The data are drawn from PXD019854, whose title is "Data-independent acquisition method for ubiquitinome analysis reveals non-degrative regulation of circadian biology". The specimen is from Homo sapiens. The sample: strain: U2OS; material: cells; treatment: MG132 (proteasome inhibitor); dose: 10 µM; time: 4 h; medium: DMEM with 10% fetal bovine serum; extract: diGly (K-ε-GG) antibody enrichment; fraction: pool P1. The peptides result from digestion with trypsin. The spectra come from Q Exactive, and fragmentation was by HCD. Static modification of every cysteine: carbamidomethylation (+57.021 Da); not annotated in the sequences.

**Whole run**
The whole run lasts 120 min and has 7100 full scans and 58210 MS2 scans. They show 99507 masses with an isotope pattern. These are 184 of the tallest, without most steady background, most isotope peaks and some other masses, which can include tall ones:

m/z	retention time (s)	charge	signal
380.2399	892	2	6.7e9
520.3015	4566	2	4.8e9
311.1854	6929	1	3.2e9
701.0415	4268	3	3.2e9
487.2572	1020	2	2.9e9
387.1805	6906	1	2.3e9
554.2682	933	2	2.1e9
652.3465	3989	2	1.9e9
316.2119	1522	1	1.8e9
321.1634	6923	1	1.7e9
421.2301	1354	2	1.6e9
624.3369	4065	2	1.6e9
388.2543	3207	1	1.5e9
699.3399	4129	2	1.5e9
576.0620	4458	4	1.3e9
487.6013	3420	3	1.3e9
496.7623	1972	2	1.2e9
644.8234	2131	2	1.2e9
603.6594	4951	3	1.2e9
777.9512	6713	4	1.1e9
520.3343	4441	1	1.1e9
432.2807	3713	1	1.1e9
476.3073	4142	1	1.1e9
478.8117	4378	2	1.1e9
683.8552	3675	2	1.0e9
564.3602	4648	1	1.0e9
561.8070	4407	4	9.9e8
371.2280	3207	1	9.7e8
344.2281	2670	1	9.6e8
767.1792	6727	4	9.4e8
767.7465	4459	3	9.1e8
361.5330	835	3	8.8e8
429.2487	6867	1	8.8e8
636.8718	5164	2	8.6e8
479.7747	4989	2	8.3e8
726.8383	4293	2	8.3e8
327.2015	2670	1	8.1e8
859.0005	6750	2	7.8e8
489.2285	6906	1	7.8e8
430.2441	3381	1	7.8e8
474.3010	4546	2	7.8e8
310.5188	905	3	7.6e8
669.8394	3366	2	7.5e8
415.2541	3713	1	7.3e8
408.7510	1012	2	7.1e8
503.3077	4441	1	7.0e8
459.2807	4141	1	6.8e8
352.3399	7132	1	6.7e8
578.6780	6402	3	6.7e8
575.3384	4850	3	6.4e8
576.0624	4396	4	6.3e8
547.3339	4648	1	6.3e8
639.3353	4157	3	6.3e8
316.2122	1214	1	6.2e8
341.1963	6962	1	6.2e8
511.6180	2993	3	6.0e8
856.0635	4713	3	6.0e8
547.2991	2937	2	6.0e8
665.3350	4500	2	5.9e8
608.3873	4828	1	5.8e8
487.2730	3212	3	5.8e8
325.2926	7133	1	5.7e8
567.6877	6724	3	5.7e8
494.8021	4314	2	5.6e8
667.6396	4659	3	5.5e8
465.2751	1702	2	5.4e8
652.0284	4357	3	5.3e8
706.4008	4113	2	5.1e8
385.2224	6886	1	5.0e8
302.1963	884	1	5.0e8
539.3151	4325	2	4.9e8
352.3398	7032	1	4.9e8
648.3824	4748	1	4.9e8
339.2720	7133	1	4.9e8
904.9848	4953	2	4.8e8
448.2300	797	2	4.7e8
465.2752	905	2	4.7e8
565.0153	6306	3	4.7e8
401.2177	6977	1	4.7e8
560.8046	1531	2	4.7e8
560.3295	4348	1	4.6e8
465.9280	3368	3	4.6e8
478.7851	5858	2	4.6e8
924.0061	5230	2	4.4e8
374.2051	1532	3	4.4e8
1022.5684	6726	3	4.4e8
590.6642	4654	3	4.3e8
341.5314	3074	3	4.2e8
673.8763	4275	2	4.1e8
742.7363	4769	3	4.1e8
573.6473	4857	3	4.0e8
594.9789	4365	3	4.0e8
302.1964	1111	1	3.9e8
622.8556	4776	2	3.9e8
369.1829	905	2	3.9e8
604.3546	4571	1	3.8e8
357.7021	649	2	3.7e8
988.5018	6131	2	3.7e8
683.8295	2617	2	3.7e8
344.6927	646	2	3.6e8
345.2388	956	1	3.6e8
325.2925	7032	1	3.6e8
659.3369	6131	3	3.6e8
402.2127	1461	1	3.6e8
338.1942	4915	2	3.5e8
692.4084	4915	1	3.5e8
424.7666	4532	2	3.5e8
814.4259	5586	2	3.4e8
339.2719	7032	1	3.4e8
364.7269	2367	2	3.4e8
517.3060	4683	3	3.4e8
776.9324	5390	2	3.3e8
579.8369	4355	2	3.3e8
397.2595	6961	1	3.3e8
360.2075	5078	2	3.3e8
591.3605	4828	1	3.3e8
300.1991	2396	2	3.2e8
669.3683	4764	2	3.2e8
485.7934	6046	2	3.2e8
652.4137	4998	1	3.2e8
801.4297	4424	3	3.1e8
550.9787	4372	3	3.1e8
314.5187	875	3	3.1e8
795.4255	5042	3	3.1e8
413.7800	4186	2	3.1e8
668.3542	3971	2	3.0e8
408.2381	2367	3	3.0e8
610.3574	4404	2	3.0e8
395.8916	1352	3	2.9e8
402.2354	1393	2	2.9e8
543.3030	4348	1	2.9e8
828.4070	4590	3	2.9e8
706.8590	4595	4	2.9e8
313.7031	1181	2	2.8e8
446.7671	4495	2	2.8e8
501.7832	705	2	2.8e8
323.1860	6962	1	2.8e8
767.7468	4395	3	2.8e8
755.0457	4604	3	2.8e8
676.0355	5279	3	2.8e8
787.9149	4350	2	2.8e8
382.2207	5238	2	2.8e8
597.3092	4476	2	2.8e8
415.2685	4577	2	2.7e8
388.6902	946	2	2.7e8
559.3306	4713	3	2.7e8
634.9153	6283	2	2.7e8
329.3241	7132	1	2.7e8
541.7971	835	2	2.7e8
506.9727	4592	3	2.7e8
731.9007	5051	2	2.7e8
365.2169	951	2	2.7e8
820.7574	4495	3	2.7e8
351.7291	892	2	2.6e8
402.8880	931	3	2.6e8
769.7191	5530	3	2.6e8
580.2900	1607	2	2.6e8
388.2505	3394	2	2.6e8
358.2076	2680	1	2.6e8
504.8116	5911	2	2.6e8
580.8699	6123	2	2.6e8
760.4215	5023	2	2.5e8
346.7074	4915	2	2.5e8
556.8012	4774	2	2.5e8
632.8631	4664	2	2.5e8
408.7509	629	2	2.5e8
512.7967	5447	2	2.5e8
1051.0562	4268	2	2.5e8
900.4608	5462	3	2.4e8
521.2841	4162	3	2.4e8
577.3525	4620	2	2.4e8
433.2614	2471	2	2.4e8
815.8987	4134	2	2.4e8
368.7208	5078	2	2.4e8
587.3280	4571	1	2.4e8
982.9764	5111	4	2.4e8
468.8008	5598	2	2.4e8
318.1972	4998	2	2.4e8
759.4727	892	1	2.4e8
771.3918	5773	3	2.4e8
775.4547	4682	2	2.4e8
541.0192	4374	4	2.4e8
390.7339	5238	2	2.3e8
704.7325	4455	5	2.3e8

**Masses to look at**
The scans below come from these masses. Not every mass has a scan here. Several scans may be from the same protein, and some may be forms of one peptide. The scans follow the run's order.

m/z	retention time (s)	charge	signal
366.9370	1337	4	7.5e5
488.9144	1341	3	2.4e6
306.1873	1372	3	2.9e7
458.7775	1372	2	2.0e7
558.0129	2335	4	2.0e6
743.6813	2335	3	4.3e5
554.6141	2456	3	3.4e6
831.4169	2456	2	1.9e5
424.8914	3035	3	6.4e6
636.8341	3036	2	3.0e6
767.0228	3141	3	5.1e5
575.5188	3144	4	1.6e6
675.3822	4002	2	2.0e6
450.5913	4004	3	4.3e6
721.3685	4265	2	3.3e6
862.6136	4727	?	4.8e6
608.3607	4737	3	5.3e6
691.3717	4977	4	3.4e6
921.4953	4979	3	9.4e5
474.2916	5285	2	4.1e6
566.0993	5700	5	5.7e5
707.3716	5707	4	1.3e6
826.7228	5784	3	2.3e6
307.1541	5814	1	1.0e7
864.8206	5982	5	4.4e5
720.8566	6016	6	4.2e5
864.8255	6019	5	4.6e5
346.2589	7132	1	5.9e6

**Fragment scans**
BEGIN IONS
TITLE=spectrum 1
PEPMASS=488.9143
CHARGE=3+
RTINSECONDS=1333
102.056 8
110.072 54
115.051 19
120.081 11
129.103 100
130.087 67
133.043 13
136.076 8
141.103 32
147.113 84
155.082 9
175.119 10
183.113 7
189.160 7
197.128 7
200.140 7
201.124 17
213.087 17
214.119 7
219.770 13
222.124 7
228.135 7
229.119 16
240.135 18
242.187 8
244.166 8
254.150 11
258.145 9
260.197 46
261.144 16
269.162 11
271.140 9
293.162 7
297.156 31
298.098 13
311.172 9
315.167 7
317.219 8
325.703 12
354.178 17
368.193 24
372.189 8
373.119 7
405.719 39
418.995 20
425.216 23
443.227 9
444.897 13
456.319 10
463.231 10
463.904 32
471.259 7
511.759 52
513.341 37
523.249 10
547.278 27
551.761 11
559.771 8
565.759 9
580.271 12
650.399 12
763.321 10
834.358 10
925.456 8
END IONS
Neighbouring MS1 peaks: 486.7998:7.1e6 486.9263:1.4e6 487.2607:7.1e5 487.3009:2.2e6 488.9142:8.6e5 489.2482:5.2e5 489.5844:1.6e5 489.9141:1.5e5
ID: EK[GG]APDCHGPVLK
Assignment confidence: 0.99
Source protein: Leucine-rich repeat-containing protein 42 (LRRC42, Q9Y546)
Interpreted peaks: y1 147.113; y2 260.197; y4 456.319; y5 513.341; y6 650.399; y6++ 325.703; y7++ 405.719; y8 925.456; y8++ 463.231; y9++ 511.759; y10++ 547.278; b2 372.189; b3 443.227; y1-H2O 129.103; y1-NH3 130.087; y2-H2O 242.187; b2-H2O 354.178; b3-H2O 425.216; b4-NH3 523.249; a1 102.056; int GP 155.082; int PV 197.128; int PD 213.087; int GPV 254.150; int CH 298.098; int PDC 373.119; imm(H) 110.072; imm(C(cam)) 133.043

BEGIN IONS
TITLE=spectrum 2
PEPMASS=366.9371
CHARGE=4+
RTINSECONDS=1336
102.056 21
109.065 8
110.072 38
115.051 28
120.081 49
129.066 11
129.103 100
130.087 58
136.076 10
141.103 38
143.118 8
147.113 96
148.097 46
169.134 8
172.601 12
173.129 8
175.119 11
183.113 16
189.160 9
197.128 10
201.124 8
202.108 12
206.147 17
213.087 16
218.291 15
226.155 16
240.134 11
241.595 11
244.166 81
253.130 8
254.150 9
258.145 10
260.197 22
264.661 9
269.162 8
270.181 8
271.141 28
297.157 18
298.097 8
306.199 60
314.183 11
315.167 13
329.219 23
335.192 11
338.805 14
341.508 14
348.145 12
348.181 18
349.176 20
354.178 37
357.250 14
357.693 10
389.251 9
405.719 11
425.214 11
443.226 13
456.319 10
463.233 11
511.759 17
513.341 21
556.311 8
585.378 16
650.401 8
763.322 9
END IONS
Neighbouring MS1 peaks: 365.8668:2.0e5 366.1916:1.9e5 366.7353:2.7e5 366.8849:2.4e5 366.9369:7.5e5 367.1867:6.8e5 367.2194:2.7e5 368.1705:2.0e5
Same neutral mass as scan 1, at another charge and at about the same time. Recurring here: scan 1's y1, y2, y4, y5, y6, y7++, y8++ and y9++.
ID: EK[GG]APDCHGPVLK
Assignment confidence: 0.99
Source protein: Leucine-rich repeat-containing protein 42 (LRRC42, Q9Y546)
Interpreted peaks: y1 147.113; y2 260.197; y4 456.319; y5 513.341; y6 650.401; y7++ 405.719; y8++ 463.233; y9++ 511.759; y9+++ 341.508; b3 443.226; y1-H2O 129.103; y1-NH3 130.087; b2-H2O 354.178; b3-H2O 425.214; a1 102.056; int GPV 254.150; imm(H) 110.072

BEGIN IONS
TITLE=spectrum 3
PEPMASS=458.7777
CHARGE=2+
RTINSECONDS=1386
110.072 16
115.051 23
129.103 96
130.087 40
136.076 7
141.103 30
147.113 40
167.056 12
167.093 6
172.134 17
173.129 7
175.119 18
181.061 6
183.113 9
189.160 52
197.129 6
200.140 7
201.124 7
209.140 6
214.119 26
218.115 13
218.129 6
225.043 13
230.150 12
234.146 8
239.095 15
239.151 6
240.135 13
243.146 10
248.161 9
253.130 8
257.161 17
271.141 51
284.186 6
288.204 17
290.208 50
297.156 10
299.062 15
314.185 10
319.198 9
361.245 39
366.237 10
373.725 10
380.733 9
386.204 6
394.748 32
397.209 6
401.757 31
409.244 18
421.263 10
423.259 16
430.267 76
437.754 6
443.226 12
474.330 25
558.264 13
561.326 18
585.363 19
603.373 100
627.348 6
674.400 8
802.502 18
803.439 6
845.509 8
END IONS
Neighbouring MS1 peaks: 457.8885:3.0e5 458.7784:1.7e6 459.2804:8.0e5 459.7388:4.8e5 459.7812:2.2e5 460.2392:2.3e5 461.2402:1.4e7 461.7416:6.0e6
ID: K[GG]AELTLK
Assignment confidence: 0.98
Source protein: Neurobeachin-like protein 1 (NBEAL1, Q6ZS30)
Interpreted peaks: y1 147.113; y3 361.245; y4 474.330; y5 603.373; b2 314.185; b3 443.226; y1-H2O 129.103; y1-NH3 130.087; y5-H2O 585.363; b2-NH3 297.156

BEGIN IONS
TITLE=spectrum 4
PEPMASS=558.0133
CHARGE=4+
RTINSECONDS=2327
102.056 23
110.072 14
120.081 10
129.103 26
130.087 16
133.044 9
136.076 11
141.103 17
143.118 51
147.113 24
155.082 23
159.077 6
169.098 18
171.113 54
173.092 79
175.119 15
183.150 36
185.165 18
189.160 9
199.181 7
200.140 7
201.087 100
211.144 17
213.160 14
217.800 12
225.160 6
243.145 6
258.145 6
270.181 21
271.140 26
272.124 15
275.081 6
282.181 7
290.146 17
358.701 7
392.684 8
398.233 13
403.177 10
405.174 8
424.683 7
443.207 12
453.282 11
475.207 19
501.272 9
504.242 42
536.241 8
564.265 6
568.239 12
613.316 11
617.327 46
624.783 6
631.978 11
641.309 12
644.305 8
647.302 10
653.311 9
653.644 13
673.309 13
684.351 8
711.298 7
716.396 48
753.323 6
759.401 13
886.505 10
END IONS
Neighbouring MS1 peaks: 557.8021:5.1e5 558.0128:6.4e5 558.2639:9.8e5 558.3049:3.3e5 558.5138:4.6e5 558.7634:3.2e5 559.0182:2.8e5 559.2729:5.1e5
ID: AEAPLK[GG]CPLADTHM[Oxidation]NSSEK
Assignment confidence: 0.99
Source protein: Leucine-rich repeat-containing protein 42 (LRRC42, Q9Y546)
Interpreted peaks: y1 147.113; y5 564.265; y6 711.298; y7++ 424.683; y8++ 475.207; y10++ 568.239; y11++ 624.783; y12++ 673.309; y13++ 753.323; y16+++ 653.311; b2 201.087; b3 272.124; y1-H2O 129.103; y1-NH3 130.087; y2-H2O 258.145; y6-CH4SO 647.302; y7-CH4SO++ 392.684; y8-CH4SO++ 443.207; y10-CH4SO++ 536.241; y12-CH4SO++ 641.309; a2 173.092; int APL 282.181; int PLK[GG] 453.282; int PLK[GG]C 613.316; imm(E) 102.056; imm(H) 110.072; imm(C(cam)) 133.044; y16+++ M+1 653.644

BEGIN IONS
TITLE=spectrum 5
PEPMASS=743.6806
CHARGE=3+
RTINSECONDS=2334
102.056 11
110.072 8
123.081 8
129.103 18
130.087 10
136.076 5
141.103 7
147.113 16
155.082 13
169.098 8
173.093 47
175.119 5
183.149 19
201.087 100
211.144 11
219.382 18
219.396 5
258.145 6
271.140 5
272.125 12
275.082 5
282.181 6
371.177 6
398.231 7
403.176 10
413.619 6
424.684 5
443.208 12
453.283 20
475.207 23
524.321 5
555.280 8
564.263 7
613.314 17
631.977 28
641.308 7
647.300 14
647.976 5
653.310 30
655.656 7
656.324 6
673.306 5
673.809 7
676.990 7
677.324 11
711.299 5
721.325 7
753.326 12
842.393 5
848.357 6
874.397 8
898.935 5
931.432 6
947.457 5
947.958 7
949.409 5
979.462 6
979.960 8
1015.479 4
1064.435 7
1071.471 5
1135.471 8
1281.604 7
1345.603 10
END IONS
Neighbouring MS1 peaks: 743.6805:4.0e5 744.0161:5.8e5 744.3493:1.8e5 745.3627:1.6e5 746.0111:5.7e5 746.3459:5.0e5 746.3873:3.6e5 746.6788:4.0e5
Same neutral mass as scan 4, in a different charge state and at about the same time. Recurring here: that scan's y1, y5, y6, y7++, y8++, y12++, y13++ and y16+++.
ID: AEAPLK[GG]CPLADTHM[Oxidation]NSSEK
Assignment confidence: 0.99
Source protein: Leucine-rich repeat-containing protein 42 (LRRC42, Q9Y546)
Interpreted peaks: y1 147.113; y5 564.263; y6 711.299; y7 848.357; y7++ 424.684; y8 949.409; y8++ 475.207; y9 1064.435; y10 1135.471; y12 1345.603; y12++ 673.306; y13++ 753.326; y14++ 874.397; y16++ 979.462; y16+++ 653.310; y17+++ 676.990; b2 201.087; b3 272.125; y1-H2O 129.103; y1-NH3 130.087; y2-H2O 258.145; y6-CH4SO 647.300; y8-CH4SO++ 443.208; y10-CH4SO 1071.471; y12-CH4SO 1281.604; y12-CH4SO++ 641.308; y13-CH4SO++ 721.325; y14-CH4SO++ 842.393; y16-CH4SO++ 947.457; a2 173.093; int AP-CO 141.103; int AP 169.098; int PL-CO 183.149; int PL 211.144; int APL 282.181; int CPL 371.177; int K[GG]C 403.176; int PLK[GG] 453.283; int APLK[GG] 524.321; int PLK[GG]C 613.314; imm(E) 102.056; imm(H) 110.072; y12++ M+1 673.809; y17+++ M+1 677.324; y16-CH4SO++ M+1 947.958; y16++ M+1 979.960

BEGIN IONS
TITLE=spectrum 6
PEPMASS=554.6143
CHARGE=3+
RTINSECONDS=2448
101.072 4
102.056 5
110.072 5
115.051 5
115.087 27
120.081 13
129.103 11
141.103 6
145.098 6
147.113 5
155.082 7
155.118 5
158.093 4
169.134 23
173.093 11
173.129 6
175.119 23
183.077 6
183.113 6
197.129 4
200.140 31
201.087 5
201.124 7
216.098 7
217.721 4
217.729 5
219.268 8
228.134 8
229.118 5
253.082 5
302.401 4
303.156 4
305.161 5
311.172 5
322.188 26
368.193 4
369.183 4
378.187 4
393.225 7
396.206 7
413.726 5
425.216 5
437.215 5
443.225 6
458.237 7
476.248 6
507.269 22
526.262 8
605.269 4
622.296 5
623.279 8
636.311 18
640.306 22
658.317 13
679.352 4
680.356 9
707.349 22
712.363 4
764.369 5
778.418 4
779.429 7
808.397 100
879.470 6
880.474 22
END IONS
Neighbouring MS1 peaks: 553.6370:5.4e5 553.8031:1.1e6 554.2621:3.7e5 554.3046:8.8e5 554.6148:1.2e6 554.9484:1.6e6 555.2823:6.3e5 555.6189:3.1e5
ID: EAK[GG]TNPVTAENAFR
Assignment confidence: 0.99
Source protein: Neurobeachin-like protein 1 (NBEAL1, Q6ZS30)
Interpreted peaks: y1 175.119; y2 322.188; y3 393.225; y4 507.269; y5 636.311; y6 707.349; y7 808.397; b2 201.087; b3 443.225; b5 658.317; b6++ 378.187; y1-NH3 158.093; y2-NH3 305.161; b2-H2O 183.077; b3-H2O 425.216; b4-H2O 526.262; b5-H2O 640.306; b6-H2O++ 369.183; a1 102.056; a2 173.093; int PV-CO 169.134; int VT-CO 173.129; int VT-H2O 183.113; int PV 197.129; int VT 201.124; int TN 216.098; int NPV 311.172; int K[GG]TN 458.237; imm(F) 120.081

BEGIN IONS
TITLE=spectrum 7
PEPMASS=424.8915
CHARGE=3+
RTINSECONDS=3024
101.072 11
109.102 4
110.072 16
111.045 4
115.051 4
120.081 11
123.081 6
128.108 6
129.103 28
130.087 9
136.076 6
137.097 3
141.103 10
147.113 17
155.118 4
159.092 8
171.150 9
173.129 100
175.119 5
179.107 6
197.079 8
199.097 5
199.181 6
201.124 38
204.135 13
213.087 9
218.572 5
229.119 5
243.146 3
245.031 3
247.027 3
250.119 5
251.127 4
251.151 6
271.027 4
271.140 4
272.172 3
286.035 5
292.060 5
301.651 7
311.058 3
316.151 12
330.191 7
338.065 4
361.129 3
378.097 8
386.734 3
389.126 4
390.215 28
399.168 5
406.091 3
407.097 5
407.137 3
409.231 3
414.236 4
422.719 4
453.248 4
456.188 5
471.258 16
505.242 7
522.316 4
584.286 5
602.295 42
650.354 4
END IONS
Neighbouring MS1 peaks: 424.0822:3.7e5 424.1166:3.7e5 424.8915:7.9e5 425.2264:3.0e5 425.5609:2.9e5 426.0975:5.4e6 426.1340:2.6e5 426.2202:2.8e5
ID: TVDLK[GG]PDWGK
Assignment confidence: 0.99
Source protein: Stress-induced-phosphoprotein 1 (STIP1, P31948)
Interpreted peaks: y1 147.113; y2 204.135; y3 390.215; y4 505.242; y5 602.295; y5++ 301.651; y6++ 422.719; b2 201.124; b3 316.151; y1-H2O 129.103; y1-NH3 130.087; y5-H2O 584.286; a2 173.129; int PD 213.087; int DL 229.119; int PDW 399.168; int PDWG 456.188; int DLK[GG] 471.258; imm(W) 159.092

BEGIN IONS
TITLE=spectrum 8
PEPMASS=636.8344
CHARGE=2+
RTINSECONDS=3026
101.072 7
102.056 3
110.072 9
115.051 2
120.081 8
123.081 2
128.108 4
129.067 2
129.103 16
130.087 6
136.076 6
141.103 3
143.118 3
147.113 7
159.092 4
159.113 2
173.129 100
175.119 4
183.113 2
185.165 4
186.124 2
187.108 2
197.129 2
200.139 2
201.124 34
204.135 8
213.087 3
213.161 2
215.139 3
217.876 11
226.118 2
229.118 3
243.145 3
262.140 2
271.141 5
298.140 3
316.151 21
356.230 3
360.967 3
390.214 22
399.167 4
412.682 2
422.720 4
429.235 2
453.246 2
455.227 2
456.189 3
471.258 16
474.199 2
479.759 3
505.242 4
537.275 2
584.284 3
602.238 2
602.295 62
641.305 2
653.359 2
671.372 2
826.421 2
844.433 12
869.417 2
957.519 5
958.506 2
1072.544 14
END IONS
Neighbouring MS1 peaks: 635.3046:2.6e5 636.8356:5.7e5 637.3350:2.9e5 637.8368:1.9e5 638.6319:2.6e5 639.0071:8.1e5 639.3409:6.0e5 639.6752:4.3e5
The same neutral mass as scan 7, in a different charge state and at about the same time. The peaks in common include scan 7's b2, b3, y1, y2, y3, y4, y5 and y6++.
ID: TVDLK[GG]PDWGK
Assignment confidence: 0.99
Source protein: Stress-induced-phosphoprotein 1 (STIP1, P31948)
Interpreted peaks: y1 147.113; y2 204.135; y3 390.214; y4 505.242; y5 602.295; y6 844.433; y6++ 422.720; y7 957.519; y8 1072.544; b2 201.124; b3 316.151; b4 429.235; b5 671.372; y1-H2O 129.103; y1-NH3 130.087; y2-H2O 186.124; y2-NH3 187.108; y5-H2O 584.284; y6-H2O 826.421; b2-H2O 183.113; b3-H2O 298.140; b5-H2O 653.359; a2 173.129; int PD 213.087; int DL 229.118; int LK[GG] 356.230; int PDW 399.167; int K[GG]PD 455.227; int PDWG 456.189; int DLK[GG] 471.258; int K[GG]PDW 641.305; imm(W) 159.092

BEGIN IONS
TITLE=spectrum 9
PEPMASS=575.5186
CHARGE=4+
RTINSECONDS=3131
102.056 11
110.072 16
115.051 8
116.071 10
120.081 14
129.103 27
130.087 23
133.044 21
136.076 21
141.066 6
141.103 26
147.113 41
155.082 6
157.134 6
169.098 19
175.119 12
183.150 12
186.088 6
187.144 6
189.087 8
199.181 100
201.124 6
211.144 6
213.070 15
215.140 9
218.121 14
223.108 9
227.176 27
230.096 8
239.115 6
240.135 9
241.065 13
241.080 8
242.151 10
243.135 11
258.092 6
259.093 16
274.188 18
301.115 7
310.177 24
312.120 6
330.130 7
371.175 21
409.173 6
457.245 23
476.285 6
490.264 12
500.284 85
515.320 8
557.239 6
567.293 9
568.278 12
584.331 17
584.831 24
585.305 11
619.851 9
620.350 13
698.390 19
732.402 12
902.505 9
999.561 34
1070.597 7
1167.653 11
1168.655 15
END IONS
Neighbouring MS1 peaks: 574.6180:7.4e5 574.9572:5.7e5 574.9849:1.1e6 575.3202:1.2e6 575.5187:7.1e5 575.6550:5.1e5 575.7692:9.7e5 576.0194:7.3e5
ID: CPLADTHM[Oxidation]NSSEK[GG]LQFYK
Assignment confidence: 0.90
Source protein: Leucine-rich repeat-containing protein 42 (LRRC42, Q9Y546)
Interpreted peaks: y1 147.113; y2 310.177; y3 457.245; y4 585.305; y5 698.390; b2 258.092; b3 371.175; b5 557.239; y1-H2O 129.103; y1-NH3 130.087; y4-H2O 567.293; y4-NH3 568.278; a1 133.044; a2 230.096; imm(E) 102.056; imm(H) 110.072; imm(F) 120.081; imm(Y) 136.076

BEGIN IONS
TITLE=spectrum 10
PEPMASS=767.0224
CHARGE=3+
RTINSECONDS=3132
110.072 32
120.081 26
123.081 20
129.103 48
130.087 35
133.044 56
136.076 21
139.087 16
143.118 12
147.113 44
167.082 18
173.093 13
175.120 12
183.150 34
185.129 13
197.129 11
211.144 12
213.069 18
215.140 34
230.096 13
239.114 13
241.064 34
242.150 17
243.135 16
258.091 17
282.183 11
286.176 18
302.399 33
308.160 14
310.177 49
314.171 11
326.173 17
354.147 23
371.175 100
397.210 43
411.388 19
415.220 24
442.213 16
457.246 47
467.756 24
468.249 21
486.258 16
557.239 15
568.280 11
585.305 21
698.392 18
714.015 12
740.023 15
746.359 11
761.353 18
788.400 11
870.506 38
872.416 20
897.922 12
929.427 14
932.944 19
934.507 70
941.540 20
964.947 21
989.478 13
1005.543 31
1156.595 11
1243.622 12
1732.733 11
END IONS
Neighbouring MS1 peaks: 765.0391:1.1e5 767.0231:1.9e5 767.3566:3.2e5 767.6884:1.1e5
The same neutral mass as scan 9, at another charge and at about the same time. Recurring here: that scan's b2, b3, b5, y1, y2, y3, y4 and y5.
ID: CPLADTHM[Oxidation]NSSEK[GG]LQFYK
Assignment confidence: 0.99
Source protein: Leucine-rich repeat-containing protein 42 (LRRC42, Q9Y546)
Interpreted peaks: y1 147.113; y2 310.177; y3 457.246; y4 585.305; y5 698.392; y8 1156.595; y14++ 929.427; y15++ 964.947; b2 258.091; b3 371.175; b4 442.213; b5 557.239; y1-H2O 129.103; y1-NH3 130.087; y4-NH3 568.280; y15-CH4SO++ 932.944; a1 133.044; a2 230.096; precursor-NH3+++ 761.353; int PLA 282.183; int PLAD 397.210; imm(H) 110.072; imm(F) 120.081; imm(Y) 136.076

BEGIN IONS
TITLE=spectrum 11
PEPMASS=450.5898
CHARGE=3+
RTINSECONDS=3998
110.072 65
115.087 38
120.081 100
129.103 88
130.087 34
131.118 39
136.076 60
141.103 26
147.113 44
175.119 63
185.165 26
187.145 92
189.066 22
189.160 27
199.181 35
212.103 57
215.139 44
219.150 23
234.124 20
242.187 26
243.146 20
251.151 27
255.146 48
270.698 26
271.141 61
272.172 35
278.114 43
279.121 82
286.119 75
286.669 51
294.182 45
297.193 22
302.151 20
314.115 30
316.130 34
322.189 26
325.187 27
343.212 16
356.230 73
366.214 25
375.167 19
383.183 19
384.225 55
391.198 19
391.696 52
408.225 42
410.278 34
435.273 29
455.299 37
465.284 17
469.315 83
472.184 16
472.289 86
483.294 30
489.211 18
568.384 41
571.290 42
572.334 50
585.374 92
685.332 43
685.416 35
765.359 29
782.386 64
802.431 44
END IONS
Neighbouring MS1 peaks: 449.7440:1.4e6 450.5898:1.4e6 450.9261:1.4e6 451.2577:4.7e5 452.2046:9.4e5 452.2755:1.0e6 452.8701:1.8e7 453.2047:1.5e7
ID: LK[GG]LVPNYNFK
Assignment confidence: 0.99
Source protein: Neurobeachin-like protein 1 (NBEAL1, Q6ZS30)
Interpreted peaks: y1 147.113; y2 294.182; y3 408.225; y4 571.290; y5 685.332; y6 782.386; y6++ 391.696; b2 356.230; b3 469.315; b4 568.384; y1-H2O 129.103; y1-NH3 130.087; y3-NH3 391.198; y6-NH3 765.359; y6-NH3++ 383.183; int PNY 375.167; int K[GG]LV 455.299; int PNYN 489.211; imm(F) 120.081; imm(Y) 136.076
Likely interfering peptide: TLIHLFR (2+, m/z 450.28): y1 175.119; b2 215.139; y2 322.189; y3 435.273; b4 465.284; y4 572.334; y5 685.416

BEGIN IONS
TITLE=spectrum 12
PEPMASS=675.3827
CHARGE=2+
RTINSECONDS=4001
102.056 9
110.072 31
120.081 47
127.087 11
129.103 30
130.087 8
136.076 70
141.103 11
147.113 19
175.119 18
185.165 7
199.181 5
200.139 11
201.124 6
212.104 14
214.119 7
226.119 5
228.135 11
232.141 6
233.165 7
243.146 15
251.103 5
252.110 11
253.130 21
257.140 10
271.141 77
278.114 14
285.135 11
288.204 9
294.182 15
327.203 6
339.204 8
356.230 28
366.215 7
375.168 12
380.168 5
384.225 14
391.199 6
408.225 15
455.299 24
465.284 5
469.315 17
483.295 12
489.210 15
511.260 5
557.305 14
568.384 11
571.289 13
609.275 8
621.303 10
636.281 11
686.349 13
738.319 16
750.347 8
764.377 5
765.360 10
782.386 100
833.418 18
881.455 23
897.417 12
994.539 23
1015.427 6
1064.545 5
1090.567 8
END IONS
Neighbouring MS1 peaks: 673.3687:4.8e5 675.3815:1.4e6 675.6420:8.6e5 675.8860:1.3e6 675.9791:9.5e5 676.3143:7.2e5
The same neutral mass as scan 11, in a different charge state and at about the same time. Recurring here: scan 11's b2, b3, b4, y1, y2, y3, y4 and y6.
ID: LK[GG]LVPNYNFK
Assignment confidence: 0.99
Source protein: Neurobeachin-like protein 1 (NBEAL1, Q6ZS30)
Interpreted peaks: y1 147.113; y2 294.182; y3 408.225; y4 571.289; y6 782.386; y7 881.455; y8 994.539; b2 356.230; b3 469.315; b4 568.384; y1-H2O 129.103; y1-NH3 130.087; y3-NH3 391.199; y6-NH3 765.360; b2-NH3 339.204; int PN 212.104; int NY 278.114; int PNY 375.168; int K[GG]LV 455.299; int PNYN 489.210; int PNYNF 636.281; imm(F) 120.081; imm(Y) 136.076

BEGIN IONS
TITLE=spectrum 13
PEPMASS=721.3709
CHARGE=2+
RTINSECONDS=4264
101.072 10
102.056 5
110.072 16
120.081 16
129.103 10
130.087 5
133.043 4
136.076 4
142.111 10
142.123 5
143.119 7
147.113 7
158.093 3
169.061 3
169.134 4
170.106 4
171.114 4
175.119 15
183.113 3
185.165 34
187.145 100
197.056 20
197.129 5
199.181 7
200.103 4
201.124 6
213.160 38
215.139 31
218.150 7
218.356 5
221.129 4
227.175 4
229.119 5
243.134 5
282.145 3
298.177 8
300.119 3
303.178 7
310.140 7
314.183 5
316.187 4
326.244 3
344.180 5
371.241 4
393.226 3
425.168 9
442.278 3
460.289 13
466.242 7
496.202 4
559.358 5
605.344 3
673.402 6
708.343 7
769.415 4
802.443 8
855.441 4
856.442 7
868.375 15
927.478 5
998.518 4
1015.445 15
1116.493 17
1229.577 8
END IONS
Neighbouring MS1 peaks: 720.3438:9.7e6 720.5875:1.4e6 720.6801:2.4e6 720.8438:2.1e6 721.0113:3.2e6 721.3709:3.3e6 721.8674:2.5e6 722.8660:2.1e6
ID: VLLTFCNQYGAR
Assignment confidence: 0.99
Source protein: Rho family-interacting cell polarization regulator 1 (RIPOR1, Q6ZS17)
Interpreted peaks: y1 175.119; y3 303.178; y4 466.242; y6 708.343; y7 868.375; y8 1015.445; y9 1116.493; y10 1229.577; b2 213.160; b3 326.244; y1-NH3 158.093; a2 185.165; imm(Q) 101.072; imm(F) 120.081; imm(C(cam)) 133.043; imm(Y) 136.076

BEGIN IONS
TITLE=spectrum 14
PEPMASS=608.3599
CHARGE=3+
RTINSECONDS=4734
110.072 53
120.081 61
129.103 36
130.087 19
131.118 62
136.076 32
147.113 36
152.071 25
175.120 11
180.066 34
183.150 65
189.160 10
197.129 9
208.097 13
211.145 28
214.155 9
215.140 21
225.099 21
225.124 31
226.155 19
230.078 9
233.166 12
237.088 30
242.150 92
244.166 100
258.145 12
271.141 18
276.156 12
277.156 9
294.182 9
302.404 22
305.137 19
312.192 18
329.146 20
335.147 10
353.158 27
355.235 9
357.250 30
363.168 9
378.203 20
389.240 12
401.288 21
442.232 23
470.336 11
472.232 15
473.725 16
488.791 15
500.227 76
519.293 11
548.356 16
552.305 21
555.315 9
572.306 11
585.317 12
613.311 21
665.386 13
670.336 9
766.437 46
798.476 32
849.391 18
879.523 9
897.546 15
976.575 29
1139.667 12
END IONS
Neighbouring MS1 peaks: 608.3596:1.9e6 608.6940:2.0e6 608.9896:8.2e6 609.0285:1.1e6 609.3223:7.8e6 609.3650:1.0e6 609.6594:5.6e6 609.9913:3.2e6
ID: LQISK[GG]ELVNDVILPK
Assignment confidence: 0.99
Source protein: Neurobeachin-like protein 1 (NBEAL1, Q6ZS30)
Interpreted peaks: y1 147.113; y2 244.166; y3 357.250; y4 470.336; y7 798.476; y8 897.546; y10 1139.667; b2 242.150; b3 355.235; y1-H2O 129.103; y1-NH3 130.087; y2-H2O 226.155; b2-NH3 225.124; a2 214.155; int VND 329.146; int LVND 442.232; int ISK[GG]E 572.306

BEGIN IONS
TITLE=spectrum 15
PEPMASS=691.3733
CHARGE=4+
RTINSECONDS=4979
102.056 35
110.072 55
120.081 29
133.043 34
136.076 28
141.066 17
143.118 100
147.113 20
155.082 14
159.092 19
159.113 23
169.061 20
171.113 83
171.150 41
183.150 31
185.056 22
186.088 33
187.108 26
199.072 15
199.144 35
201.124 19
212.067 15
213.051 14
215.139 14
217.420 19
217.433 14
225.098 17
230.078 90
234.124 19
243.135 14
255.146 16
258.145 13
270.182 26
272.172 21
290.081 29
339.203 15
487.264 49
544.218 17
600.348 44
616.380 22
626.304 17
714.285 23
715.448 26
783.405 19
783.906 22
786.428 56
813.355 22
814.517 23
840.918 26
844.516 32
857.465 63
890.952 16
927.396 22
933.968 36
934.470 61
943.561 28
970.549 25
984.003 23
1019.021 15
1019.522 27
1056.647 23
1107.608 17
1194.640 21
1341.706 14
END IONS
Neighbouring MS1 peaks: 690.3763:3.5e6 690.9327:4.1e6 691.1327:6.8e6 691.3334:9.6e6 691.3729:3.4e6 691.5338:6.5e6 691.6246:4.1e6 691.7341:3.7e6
ID: DNLGIQHSQPSSDTLLLEVVK[GG]QVK
Assignment confidence: 0.80
Not ruled out: DNLGIQHSQPSSDTLLLEVVKQVK[GG], probability 0.10
The doubt is over which residue is modified.
Source protein: Neurobeachin-like protein 1 (NBEAL1, Q6ZS30)
Interpreted peaks, assuming the first: y1 147.113; y4 616.380; y5 715.448; y6 814.517; y7 943.561; y8 1056.647; b2 230.078; b2-H2O 212.067; b2-NH3 213.051; imm(E) 102.056; imm(H) 110.072
Likely interfering peptide: ANEFHDVNCEVVAVSVDSHFSHLAWINTPR (5+, m/z 690.93): b2 186.088; y2 272.172; y4 487.264; y5 600.348; b6 714.285; y6 786.428; b7 813.355; y7 857.465; b8 927.396; y8 970.549; y9 1107.608; y10 1194.640; y11 1341.706

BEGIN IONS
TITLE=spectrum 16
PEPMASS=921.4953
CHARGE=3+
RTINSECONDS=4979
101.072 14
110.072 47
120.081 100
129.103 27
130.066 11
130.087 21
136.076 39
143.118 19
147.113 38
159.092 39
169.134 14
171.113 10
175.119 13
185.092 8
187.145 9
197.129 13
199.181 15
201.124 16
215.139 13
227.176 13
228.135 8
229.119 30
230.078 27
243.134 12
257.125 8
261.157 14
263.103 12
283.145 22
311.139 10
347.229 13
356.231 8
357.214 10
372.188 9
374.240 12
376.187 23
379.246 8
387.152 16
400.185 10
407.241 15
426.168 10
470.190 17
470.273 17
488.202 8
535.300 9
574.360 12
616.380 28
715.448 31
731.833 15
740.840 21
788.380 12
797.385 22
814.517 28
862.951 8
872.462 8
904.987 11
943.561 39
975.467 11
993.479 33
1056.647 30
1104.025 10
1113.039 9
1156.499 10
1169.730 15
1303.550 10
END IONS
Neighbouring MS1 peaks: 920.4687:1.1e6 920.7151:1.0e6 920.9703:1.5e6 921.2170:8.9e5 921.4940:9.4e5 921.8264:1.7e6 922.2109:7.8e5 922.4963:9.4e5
ID: DNLGIQHSQPSSDTLLLEVVK[GG]QVK
Assignment confidence: 0.99
Source protein: Neurobeachin-like protein 1 (NBEAL1, Q6ZS30)
Interpreted peaks: y1 147.113; y3 374.240; y4 616.380; y5 715.448; y6 814.517; y7 943.561; y8 1056.647; y9 1169.730; b2 230.078; b4 400.185; b9 993.479; b14++ 740.840; b15++ 797.385; y1-H2O 129.103; y1-NH3 130.087; y3-H2O 356.231; y3-NH3 357.214; b9-H2O 975.467; b14-H2O++ 731.833; b15-H2O++ 788.380; a4 372.188; int PSSD 387.152; int VK[GG]Q 470.273; int PSSDT 488.202; imm(Q) 101.072; imm(H) 110.072

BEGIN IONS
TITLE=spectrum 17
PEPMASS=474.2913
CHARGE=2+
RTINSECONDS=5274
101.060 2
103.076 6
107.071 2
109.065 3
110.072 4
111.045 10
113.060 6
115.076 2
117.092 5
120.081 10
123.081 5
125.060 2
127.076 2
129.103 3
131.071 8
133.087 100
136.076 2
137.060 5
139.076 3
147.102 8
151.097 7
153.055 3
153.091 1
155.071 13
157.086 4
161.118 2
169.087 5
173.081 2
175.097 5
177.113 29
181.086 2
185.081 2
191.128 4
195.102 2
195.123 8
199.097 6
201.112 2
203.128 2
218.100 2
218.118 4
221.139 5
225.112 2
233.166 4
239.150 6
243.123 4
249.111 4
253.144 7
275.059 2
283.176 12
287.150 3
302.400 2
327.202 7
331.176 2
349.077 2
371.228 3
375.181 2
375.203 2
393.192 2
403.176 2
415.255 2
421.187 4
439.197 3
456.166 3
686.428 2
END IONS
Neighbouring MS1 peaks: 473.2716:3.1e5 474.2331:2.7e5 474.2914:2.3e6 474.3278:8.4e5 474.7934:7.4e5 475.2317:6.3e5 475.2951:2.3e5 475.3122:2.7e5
ID: none found

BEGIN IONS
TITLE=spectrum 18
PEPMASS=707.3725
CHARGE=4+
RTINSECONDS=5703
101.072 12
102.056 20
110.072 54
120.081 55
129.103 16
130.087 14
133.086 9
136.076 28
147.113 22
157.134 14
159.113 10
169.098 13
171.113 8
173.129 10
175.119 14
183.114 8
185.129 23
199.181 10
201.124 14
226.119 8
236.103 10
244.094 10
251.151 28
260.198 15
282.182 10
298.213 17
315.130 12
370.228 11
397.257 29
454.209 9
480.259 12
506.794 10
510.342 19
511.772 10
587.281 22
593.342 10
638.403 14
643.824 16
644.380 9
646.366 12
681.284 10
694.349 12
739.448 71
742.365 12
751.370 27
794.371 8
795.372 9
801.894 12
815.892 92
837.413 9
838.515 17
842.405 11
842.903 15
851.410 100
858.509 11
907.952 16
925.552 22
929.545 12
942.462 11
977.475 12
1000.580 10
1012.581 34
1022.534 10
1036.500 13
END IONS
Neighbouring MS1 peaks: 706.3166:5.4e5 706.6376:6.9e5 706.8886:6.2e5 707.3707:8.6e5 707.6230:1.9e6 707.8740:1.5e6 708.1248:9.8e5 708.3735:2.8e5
ID: LGDEHELLEHLTNEALSSVTQLHLK
Assignment confidence: 0.99
Source protein: Leucine-rich repeat-containing protein 42 (LRRC42, Q9Y546)
Interpreted peaks: y1 147.113; y2 260.198; y3 397.257; y4 510.342; y5 638.403; y6 739.448; y6++ 370.228; y7 838.515; y8 925.552; y9 1012.581; y9++ 506.794; b2 171.113; b6 681.284; b7 794.371; b9 1036.500; b10++ 587.281; b11++ 643.824; b12++ 694.349; b13++ 751.370; b14++ 815.892; b15++ 851.410; b16++ 907.952; y1-H2O 129.103; y1-NH3 130.087; b13-H2O++ 742.365; b15-H2O++ 842.405; b15-NH3++ 842.903; b17-H2O++ 942.462; int AL-CO 157.134; int LS-CO 173.129; int LS-H2O 183.114; int AL 185.129; int LS 201.124; int NE 244.094; int HL 251.151; int NEA 315.130; int TQLH 480.259; imm(Q) 101.072; imm(E) 102.056; imm(H) 110.072; b7 M+1 795.372

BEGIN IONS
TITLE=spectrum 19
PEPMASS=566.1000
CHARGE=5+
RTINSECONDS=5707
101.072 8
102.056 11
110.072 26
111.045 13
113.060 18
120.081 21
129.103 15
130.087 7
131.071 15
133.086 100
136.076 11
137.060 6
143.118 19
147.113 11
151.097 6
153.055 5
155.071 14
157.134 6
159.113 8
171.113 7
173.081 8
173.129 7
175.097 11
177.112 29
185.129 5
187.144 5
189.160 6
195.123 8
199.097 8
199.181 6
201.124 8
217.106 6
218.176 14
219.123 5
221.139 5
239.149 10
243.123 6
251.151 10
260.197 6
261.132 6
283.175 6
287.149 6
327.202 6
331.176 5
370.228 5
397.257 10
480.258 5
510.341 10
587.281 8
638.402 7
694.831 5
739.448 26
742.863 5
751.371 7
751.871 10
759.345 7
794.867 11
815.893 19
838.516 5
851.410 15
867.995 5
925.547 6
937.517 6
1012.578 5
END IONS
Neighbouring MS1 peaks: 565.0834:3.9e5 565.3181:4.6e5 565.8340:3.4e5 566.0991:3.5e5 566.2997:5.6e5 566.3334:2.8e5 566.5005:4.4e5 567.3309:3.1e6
The same neutral mass as scan 18, at another charge and at about the same time. Shared peaks include scan 18's y3, y4, y5, y6, y6++, y7, y8 and y9.
ID: LGDEHELLEHLTNEALSSVTQLHLK
Assignment confidence: 0.99
Source protein: Leucine-rich repeat-containing protein 42 (LRRC42, Q9Y546)
Interpreted peaks: y1 147.113; y2 260.197; y3 397.257; y4 510.341; y5 638.402; y6 739.448; y6++ 370.228; y7 838.516; y8 925.547; y9 1012.578; b2 171.113; b10++ 587.281; b13++ 751.371; b14++ 815.893; b15++ 851.410; y1-H2O 129.103; y1-NH3 130.087; b13-NH3++ 742.863; a2 143.118; int TQLH 480.258; imm(Q) 101.072; imm(E) 102.056; imm(H) 110.072; b13++ M+1 751.871

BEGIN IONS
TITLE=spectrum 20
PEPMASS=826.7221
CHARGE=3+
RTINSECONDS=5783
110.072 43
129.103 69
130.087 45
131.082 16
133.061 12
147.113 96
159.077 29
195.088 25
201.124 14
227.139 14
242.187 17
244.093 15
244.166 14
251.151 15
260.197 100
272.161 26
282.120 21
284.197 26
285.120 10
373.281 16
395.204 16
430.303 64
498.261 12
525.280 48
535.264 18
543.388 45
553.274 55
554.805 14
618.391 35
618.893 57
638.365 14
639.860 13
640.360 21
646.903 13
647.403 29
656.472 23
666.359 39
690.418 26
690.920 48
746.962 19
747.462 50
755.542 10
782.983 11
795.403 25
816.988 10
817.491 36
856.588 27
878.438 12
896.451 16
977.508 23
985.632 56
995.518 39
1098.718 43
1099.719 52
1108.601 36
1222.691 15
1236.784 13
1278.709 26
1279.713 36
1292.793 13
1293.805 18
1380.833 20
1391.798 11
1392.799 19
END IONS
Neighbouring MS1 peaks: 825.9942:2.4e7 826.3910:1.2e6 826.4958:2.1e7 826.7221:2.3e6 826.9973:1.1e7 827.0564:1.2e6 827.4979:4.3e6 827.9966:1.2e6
ID: VANDRDQEM[Oxidation]HIDLENKHGDPK selected as M+1
Assignment confidence: 0.60
Source protein: Pre-mRNA-splicing factor CWC22 homolog (CWC22, Q9HCG8), if the peptide is right
Interpreted peaks: y1 147.113; y2 244.166; y5 553.274; y7 795.403; y1-H2O 129.103; y1-NH3 130.087; y2-NH3 227.139; y5-H2O 535.264; imm(H) 110.072

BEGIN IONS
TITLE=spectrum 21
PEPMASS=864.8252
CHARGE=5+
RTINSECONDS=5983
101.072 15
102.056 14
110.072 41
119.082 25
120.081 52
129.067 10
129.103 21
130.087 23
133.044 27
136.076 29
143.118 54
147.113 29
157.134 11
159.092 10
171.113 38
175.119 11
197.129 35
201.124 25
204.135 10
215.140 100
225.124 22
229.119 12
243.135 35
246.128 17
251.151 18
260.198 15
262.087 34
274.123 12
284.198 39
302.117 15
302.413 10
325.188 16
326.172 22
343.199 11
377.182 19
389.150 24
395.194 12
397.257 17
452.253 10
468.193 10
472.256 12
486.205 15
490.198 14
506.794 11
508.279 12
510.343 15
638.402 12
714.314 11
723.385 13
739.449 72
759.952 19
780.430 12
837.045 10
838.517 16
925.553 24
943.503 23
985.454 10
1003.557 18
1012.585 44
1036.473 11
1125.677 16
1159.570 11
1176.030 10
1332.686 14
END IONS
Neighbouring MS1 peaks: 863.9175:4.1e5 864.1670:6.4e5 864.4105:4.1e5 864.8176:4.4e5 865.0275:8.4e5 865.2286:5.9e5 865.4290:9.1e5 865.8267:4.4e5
Against scan 19, the neutral mass is about 1493.63 Da heavier. The peaks in common include scan 19's y2, y3, y4, y5, y6, y7, y8 and y9.
ID: ELTCLDLSCCK[GG]LGDEHELLEHLTNEALSSVTQLHLK
Assignment confidence: 0.90
Source protein: Leucine-rich repeat-containing protein 42 (LRRC42, Q9Y546)
Interpreted peaks: y1 147.113; y2 260.198; y3 397.257; y4 510.343; y5 638.402; y6 739.449; y7 838.517; y8 925.553; y9 1012.585; y9++ 506.794; y10 1125.677; b2 243.135; y1-H2O 129.103; y1-NH3 130.087; b2-H2O 225.124; b3-H2O 326.172; b4-H2O 486.205; b6-H2O 714.314; a1 102.056; a2 215.140; int LG-CO 143.118; int LG 171.113; int LS 201.124; int LD 229.119; int CL-CO 246.128; int HL 251.151; int TC 262.087; int CL 274.123; int TQL-H2O 325.188; int TQL 343.199; int CLD 389.150; int TCLD 490.198; imm(Q) 101.072; imm(H) 110.072; imm(C(cam)) 133.044

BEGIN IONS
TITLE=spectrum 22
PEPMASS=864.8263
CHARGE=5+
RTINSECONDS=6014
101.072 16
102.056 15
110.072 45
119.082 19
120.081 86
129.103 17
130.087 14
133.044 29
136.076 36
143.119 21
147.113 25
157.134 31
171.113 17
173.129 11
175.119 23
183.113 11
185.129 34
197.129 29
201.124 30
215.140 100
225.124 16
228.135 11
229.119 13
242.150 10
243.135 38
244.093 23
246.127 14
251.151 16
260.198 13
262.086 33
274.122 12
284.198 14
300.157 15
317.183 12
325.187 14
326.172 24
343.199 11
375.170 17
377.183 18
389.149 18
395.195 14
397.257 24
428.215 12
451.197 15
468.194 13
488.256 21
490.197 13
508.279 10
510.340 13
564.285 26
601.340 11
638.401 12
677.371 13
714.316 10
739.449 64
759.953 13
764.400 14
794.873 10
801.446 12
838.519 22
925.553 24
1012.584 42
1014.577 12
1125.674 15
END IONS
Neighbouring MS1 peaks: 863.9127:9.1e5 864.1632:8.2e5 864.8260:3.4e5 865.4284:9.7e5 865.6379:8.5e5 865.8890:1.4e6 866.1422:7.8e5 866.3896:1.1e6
Same precursor as scan 21. Recurring here: scan 21's y3, y4, y5, y6, y7, y8, y9 and y10.
ID: ELTCLDLSCCK[GG]LGDEHELLEHLTNEALSSVTQLHLK
Assignment confidence: 0.90
Source protein: Leucine-rich repeat-containing protein 42 (LRRC42, Q9Y546)
Interpreted peaks: y1 147.113; y2 260.198; y3 397.257; y4 510.340; y5 638.401; y6 739.449; y7 838.519; y8 925.553; y9 1012.584; y10 1125.674; b2 243.135; y1-H2O 129.103; y1-NH3 130.087; b2-H2O 225.124; b3-H2O 326.172; b6-H2O 714.316; a1 102.056; a2 215.140; int TQL-H2O 325.187; int TQL 343.199; int LTC 375.170; int CLD 389.149; int NEAL 428.215; int LTCL 488.256; int TCLD 490.197; imm(Q) 101.072; imm(H) 110.072; imm(C(cam)) 133.044

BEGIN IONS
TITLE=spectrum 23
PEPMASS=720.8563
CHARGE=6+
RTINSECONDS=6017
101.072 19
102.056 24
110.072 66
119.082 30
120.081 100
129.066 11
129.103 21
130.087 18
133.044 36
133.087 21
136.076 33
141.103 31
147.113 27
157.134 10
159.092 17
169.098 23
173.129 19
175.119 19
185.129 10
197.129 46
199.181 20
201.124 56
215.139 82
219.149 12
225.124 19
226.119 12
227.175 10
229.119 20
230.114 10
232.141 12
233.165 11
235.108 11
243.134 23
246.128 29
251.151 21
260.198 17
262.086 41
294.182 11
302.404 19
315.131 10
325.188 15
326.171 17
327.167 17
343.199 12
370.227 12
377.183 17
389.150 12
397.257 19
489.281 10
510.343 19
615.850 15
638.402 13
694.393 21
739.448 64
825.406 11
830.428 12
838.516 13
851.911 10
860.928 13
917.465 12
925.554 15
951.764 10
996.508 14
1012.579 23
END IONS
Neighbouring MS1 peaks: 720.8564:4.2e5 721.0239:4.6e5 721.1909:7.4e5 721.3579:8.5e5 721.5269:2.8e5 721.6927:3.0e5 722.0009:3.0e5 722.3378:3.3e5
The same neutral mass as scan 22, at another charge and at about the same time. Shared peaks include that scan's y2, y3, y4, y5, y6, y7, y8 and y9.
ID: ELTCLDLSCCK[GG]LGDEHELLEHLTNEALSSVTQLHLK
Assignment confidence: 0.90
Source protein: Leucine-rich repeat-containing protein 42 (LRRC42, Q9Y546)
Interpreted peaks: y1 147.113; y2 260.198; y3 397.257; y4 510.343; y5 638.402; y6 739.448; y6++ 370.227; y7 838.516; y8 925.554; y9 1012.579; b2 243.134; y1-H2O 129.103; y1-NH3 130.087; b2-H2O 225.124; b3-H2O 326.171; a1 102.056; a2 215.139; int NEA 315.131; int TQL-H2O 325.188; int TQL 343.199; int CLD 389.150; imm(Q) 101.072; imm(H) 110.072; imm(C(cam)) 133.044

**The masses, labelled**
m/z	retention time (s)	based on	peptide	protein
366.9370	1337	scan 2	EK[GG]APDCHGPVLK	LRRC42
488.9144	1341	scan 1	EK[GG]APDCHGPVLK	LRRC42
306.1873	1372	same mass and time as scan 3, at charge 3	K[GG]AELTLK	NBEAL1
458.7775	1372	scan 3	K[GG]AELTLK	NBEAL1
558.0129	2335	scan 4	AEAPLK[GG]CPLADTHM[Oxidation]NSSEK	LRRC42
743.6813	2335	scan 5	AEAPLK[GG]CPLADTHM[Oxidation]NSSEK	LRRC42
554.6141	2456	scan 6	EAK[GG]TNPVTAENAFR	NBEAL1
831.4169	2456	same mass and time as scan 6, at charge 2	EAK[GG]TNPVTAENAFR	NBEAL1
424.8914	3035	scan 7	TVDLK[GG]PDWGK	STIP1
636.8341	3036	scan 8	TVDLK[GG]PDWGK	STIP1
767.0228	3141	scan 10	CPLADTHM[Oxidation]NSSEK[GG]LQFYK	LRRC42
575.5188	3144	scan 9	CPLADTHM[Oxidation]NSSEK[GG]LQFYK	LRRC42
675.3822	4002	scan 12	LK[GG]LVPNYNFK	NBEAL1
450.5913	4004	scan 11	LK[GG]LVPNYNFK	NBEAL1
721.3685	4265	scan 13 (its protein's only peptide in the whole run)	VLLTFCNQYGAR	RIPOR1 (rests on one peptide)
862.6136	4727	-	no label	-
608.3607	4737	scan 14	LQISK[GG]ELVNDVILPK	NBEAL1
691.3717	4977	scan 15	DNLGIQHSQPSSDTLLLEVVK[GG]QVK (site uncertain)	NBEAL1
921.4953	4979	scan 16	DNLGIQHSQPSSDTLLLEVVK[GG]QVK	NBEAL1
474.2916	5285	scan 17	no label	-
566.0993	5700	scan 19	LGDEHELLEHLTNEALSSVTQLHLK	LRRC42
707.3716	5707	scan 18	LGDEHELLEHLTNEALSSVTQLHLK	LRRC42
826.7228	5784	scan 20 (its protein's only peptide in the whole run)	VANDRDQEM[Oxidation]HIDLENKHGDPK selected as M+1 (uncertain)	CWC22, if the peptide is right (rests on one peptide)
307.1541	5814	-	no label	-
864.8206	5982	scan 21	ELTCLDLSCCK[GG]LGDEHELLEHLTNEALSSVTQLHLK	LRRC42
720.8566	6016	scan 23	ELTCLDLSCCK[GG]LGDEHELLEHLTNEALSSVTQLHLK	LRRC42
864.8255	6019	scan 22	ELTCLDLSCCK[GG]LGDEHELLEHLTNEALSSVTQLHLK	LRRC42
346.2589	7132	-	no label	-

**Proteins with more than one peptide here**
- Scans 1, 2, 4, 5, 9, 10, 18, 19, 21, 22 and 23: 5 peptides of Leucine-rich repeat-containing protein 42 (LRRC42, Q9Y546). These scans cover residues 174-209 and 344-379 of its 428 residues.
- Scans 3, 6, 11, 12, 14, 15 and 16: 5 peptides of Neurobeachin-like protein 1 (NBEAL1, Q6ZS30). These scans cover residues 264-270, 1508-1521, 1812-1821, 1831-1854 and 2176-2190 of its 2694 residues.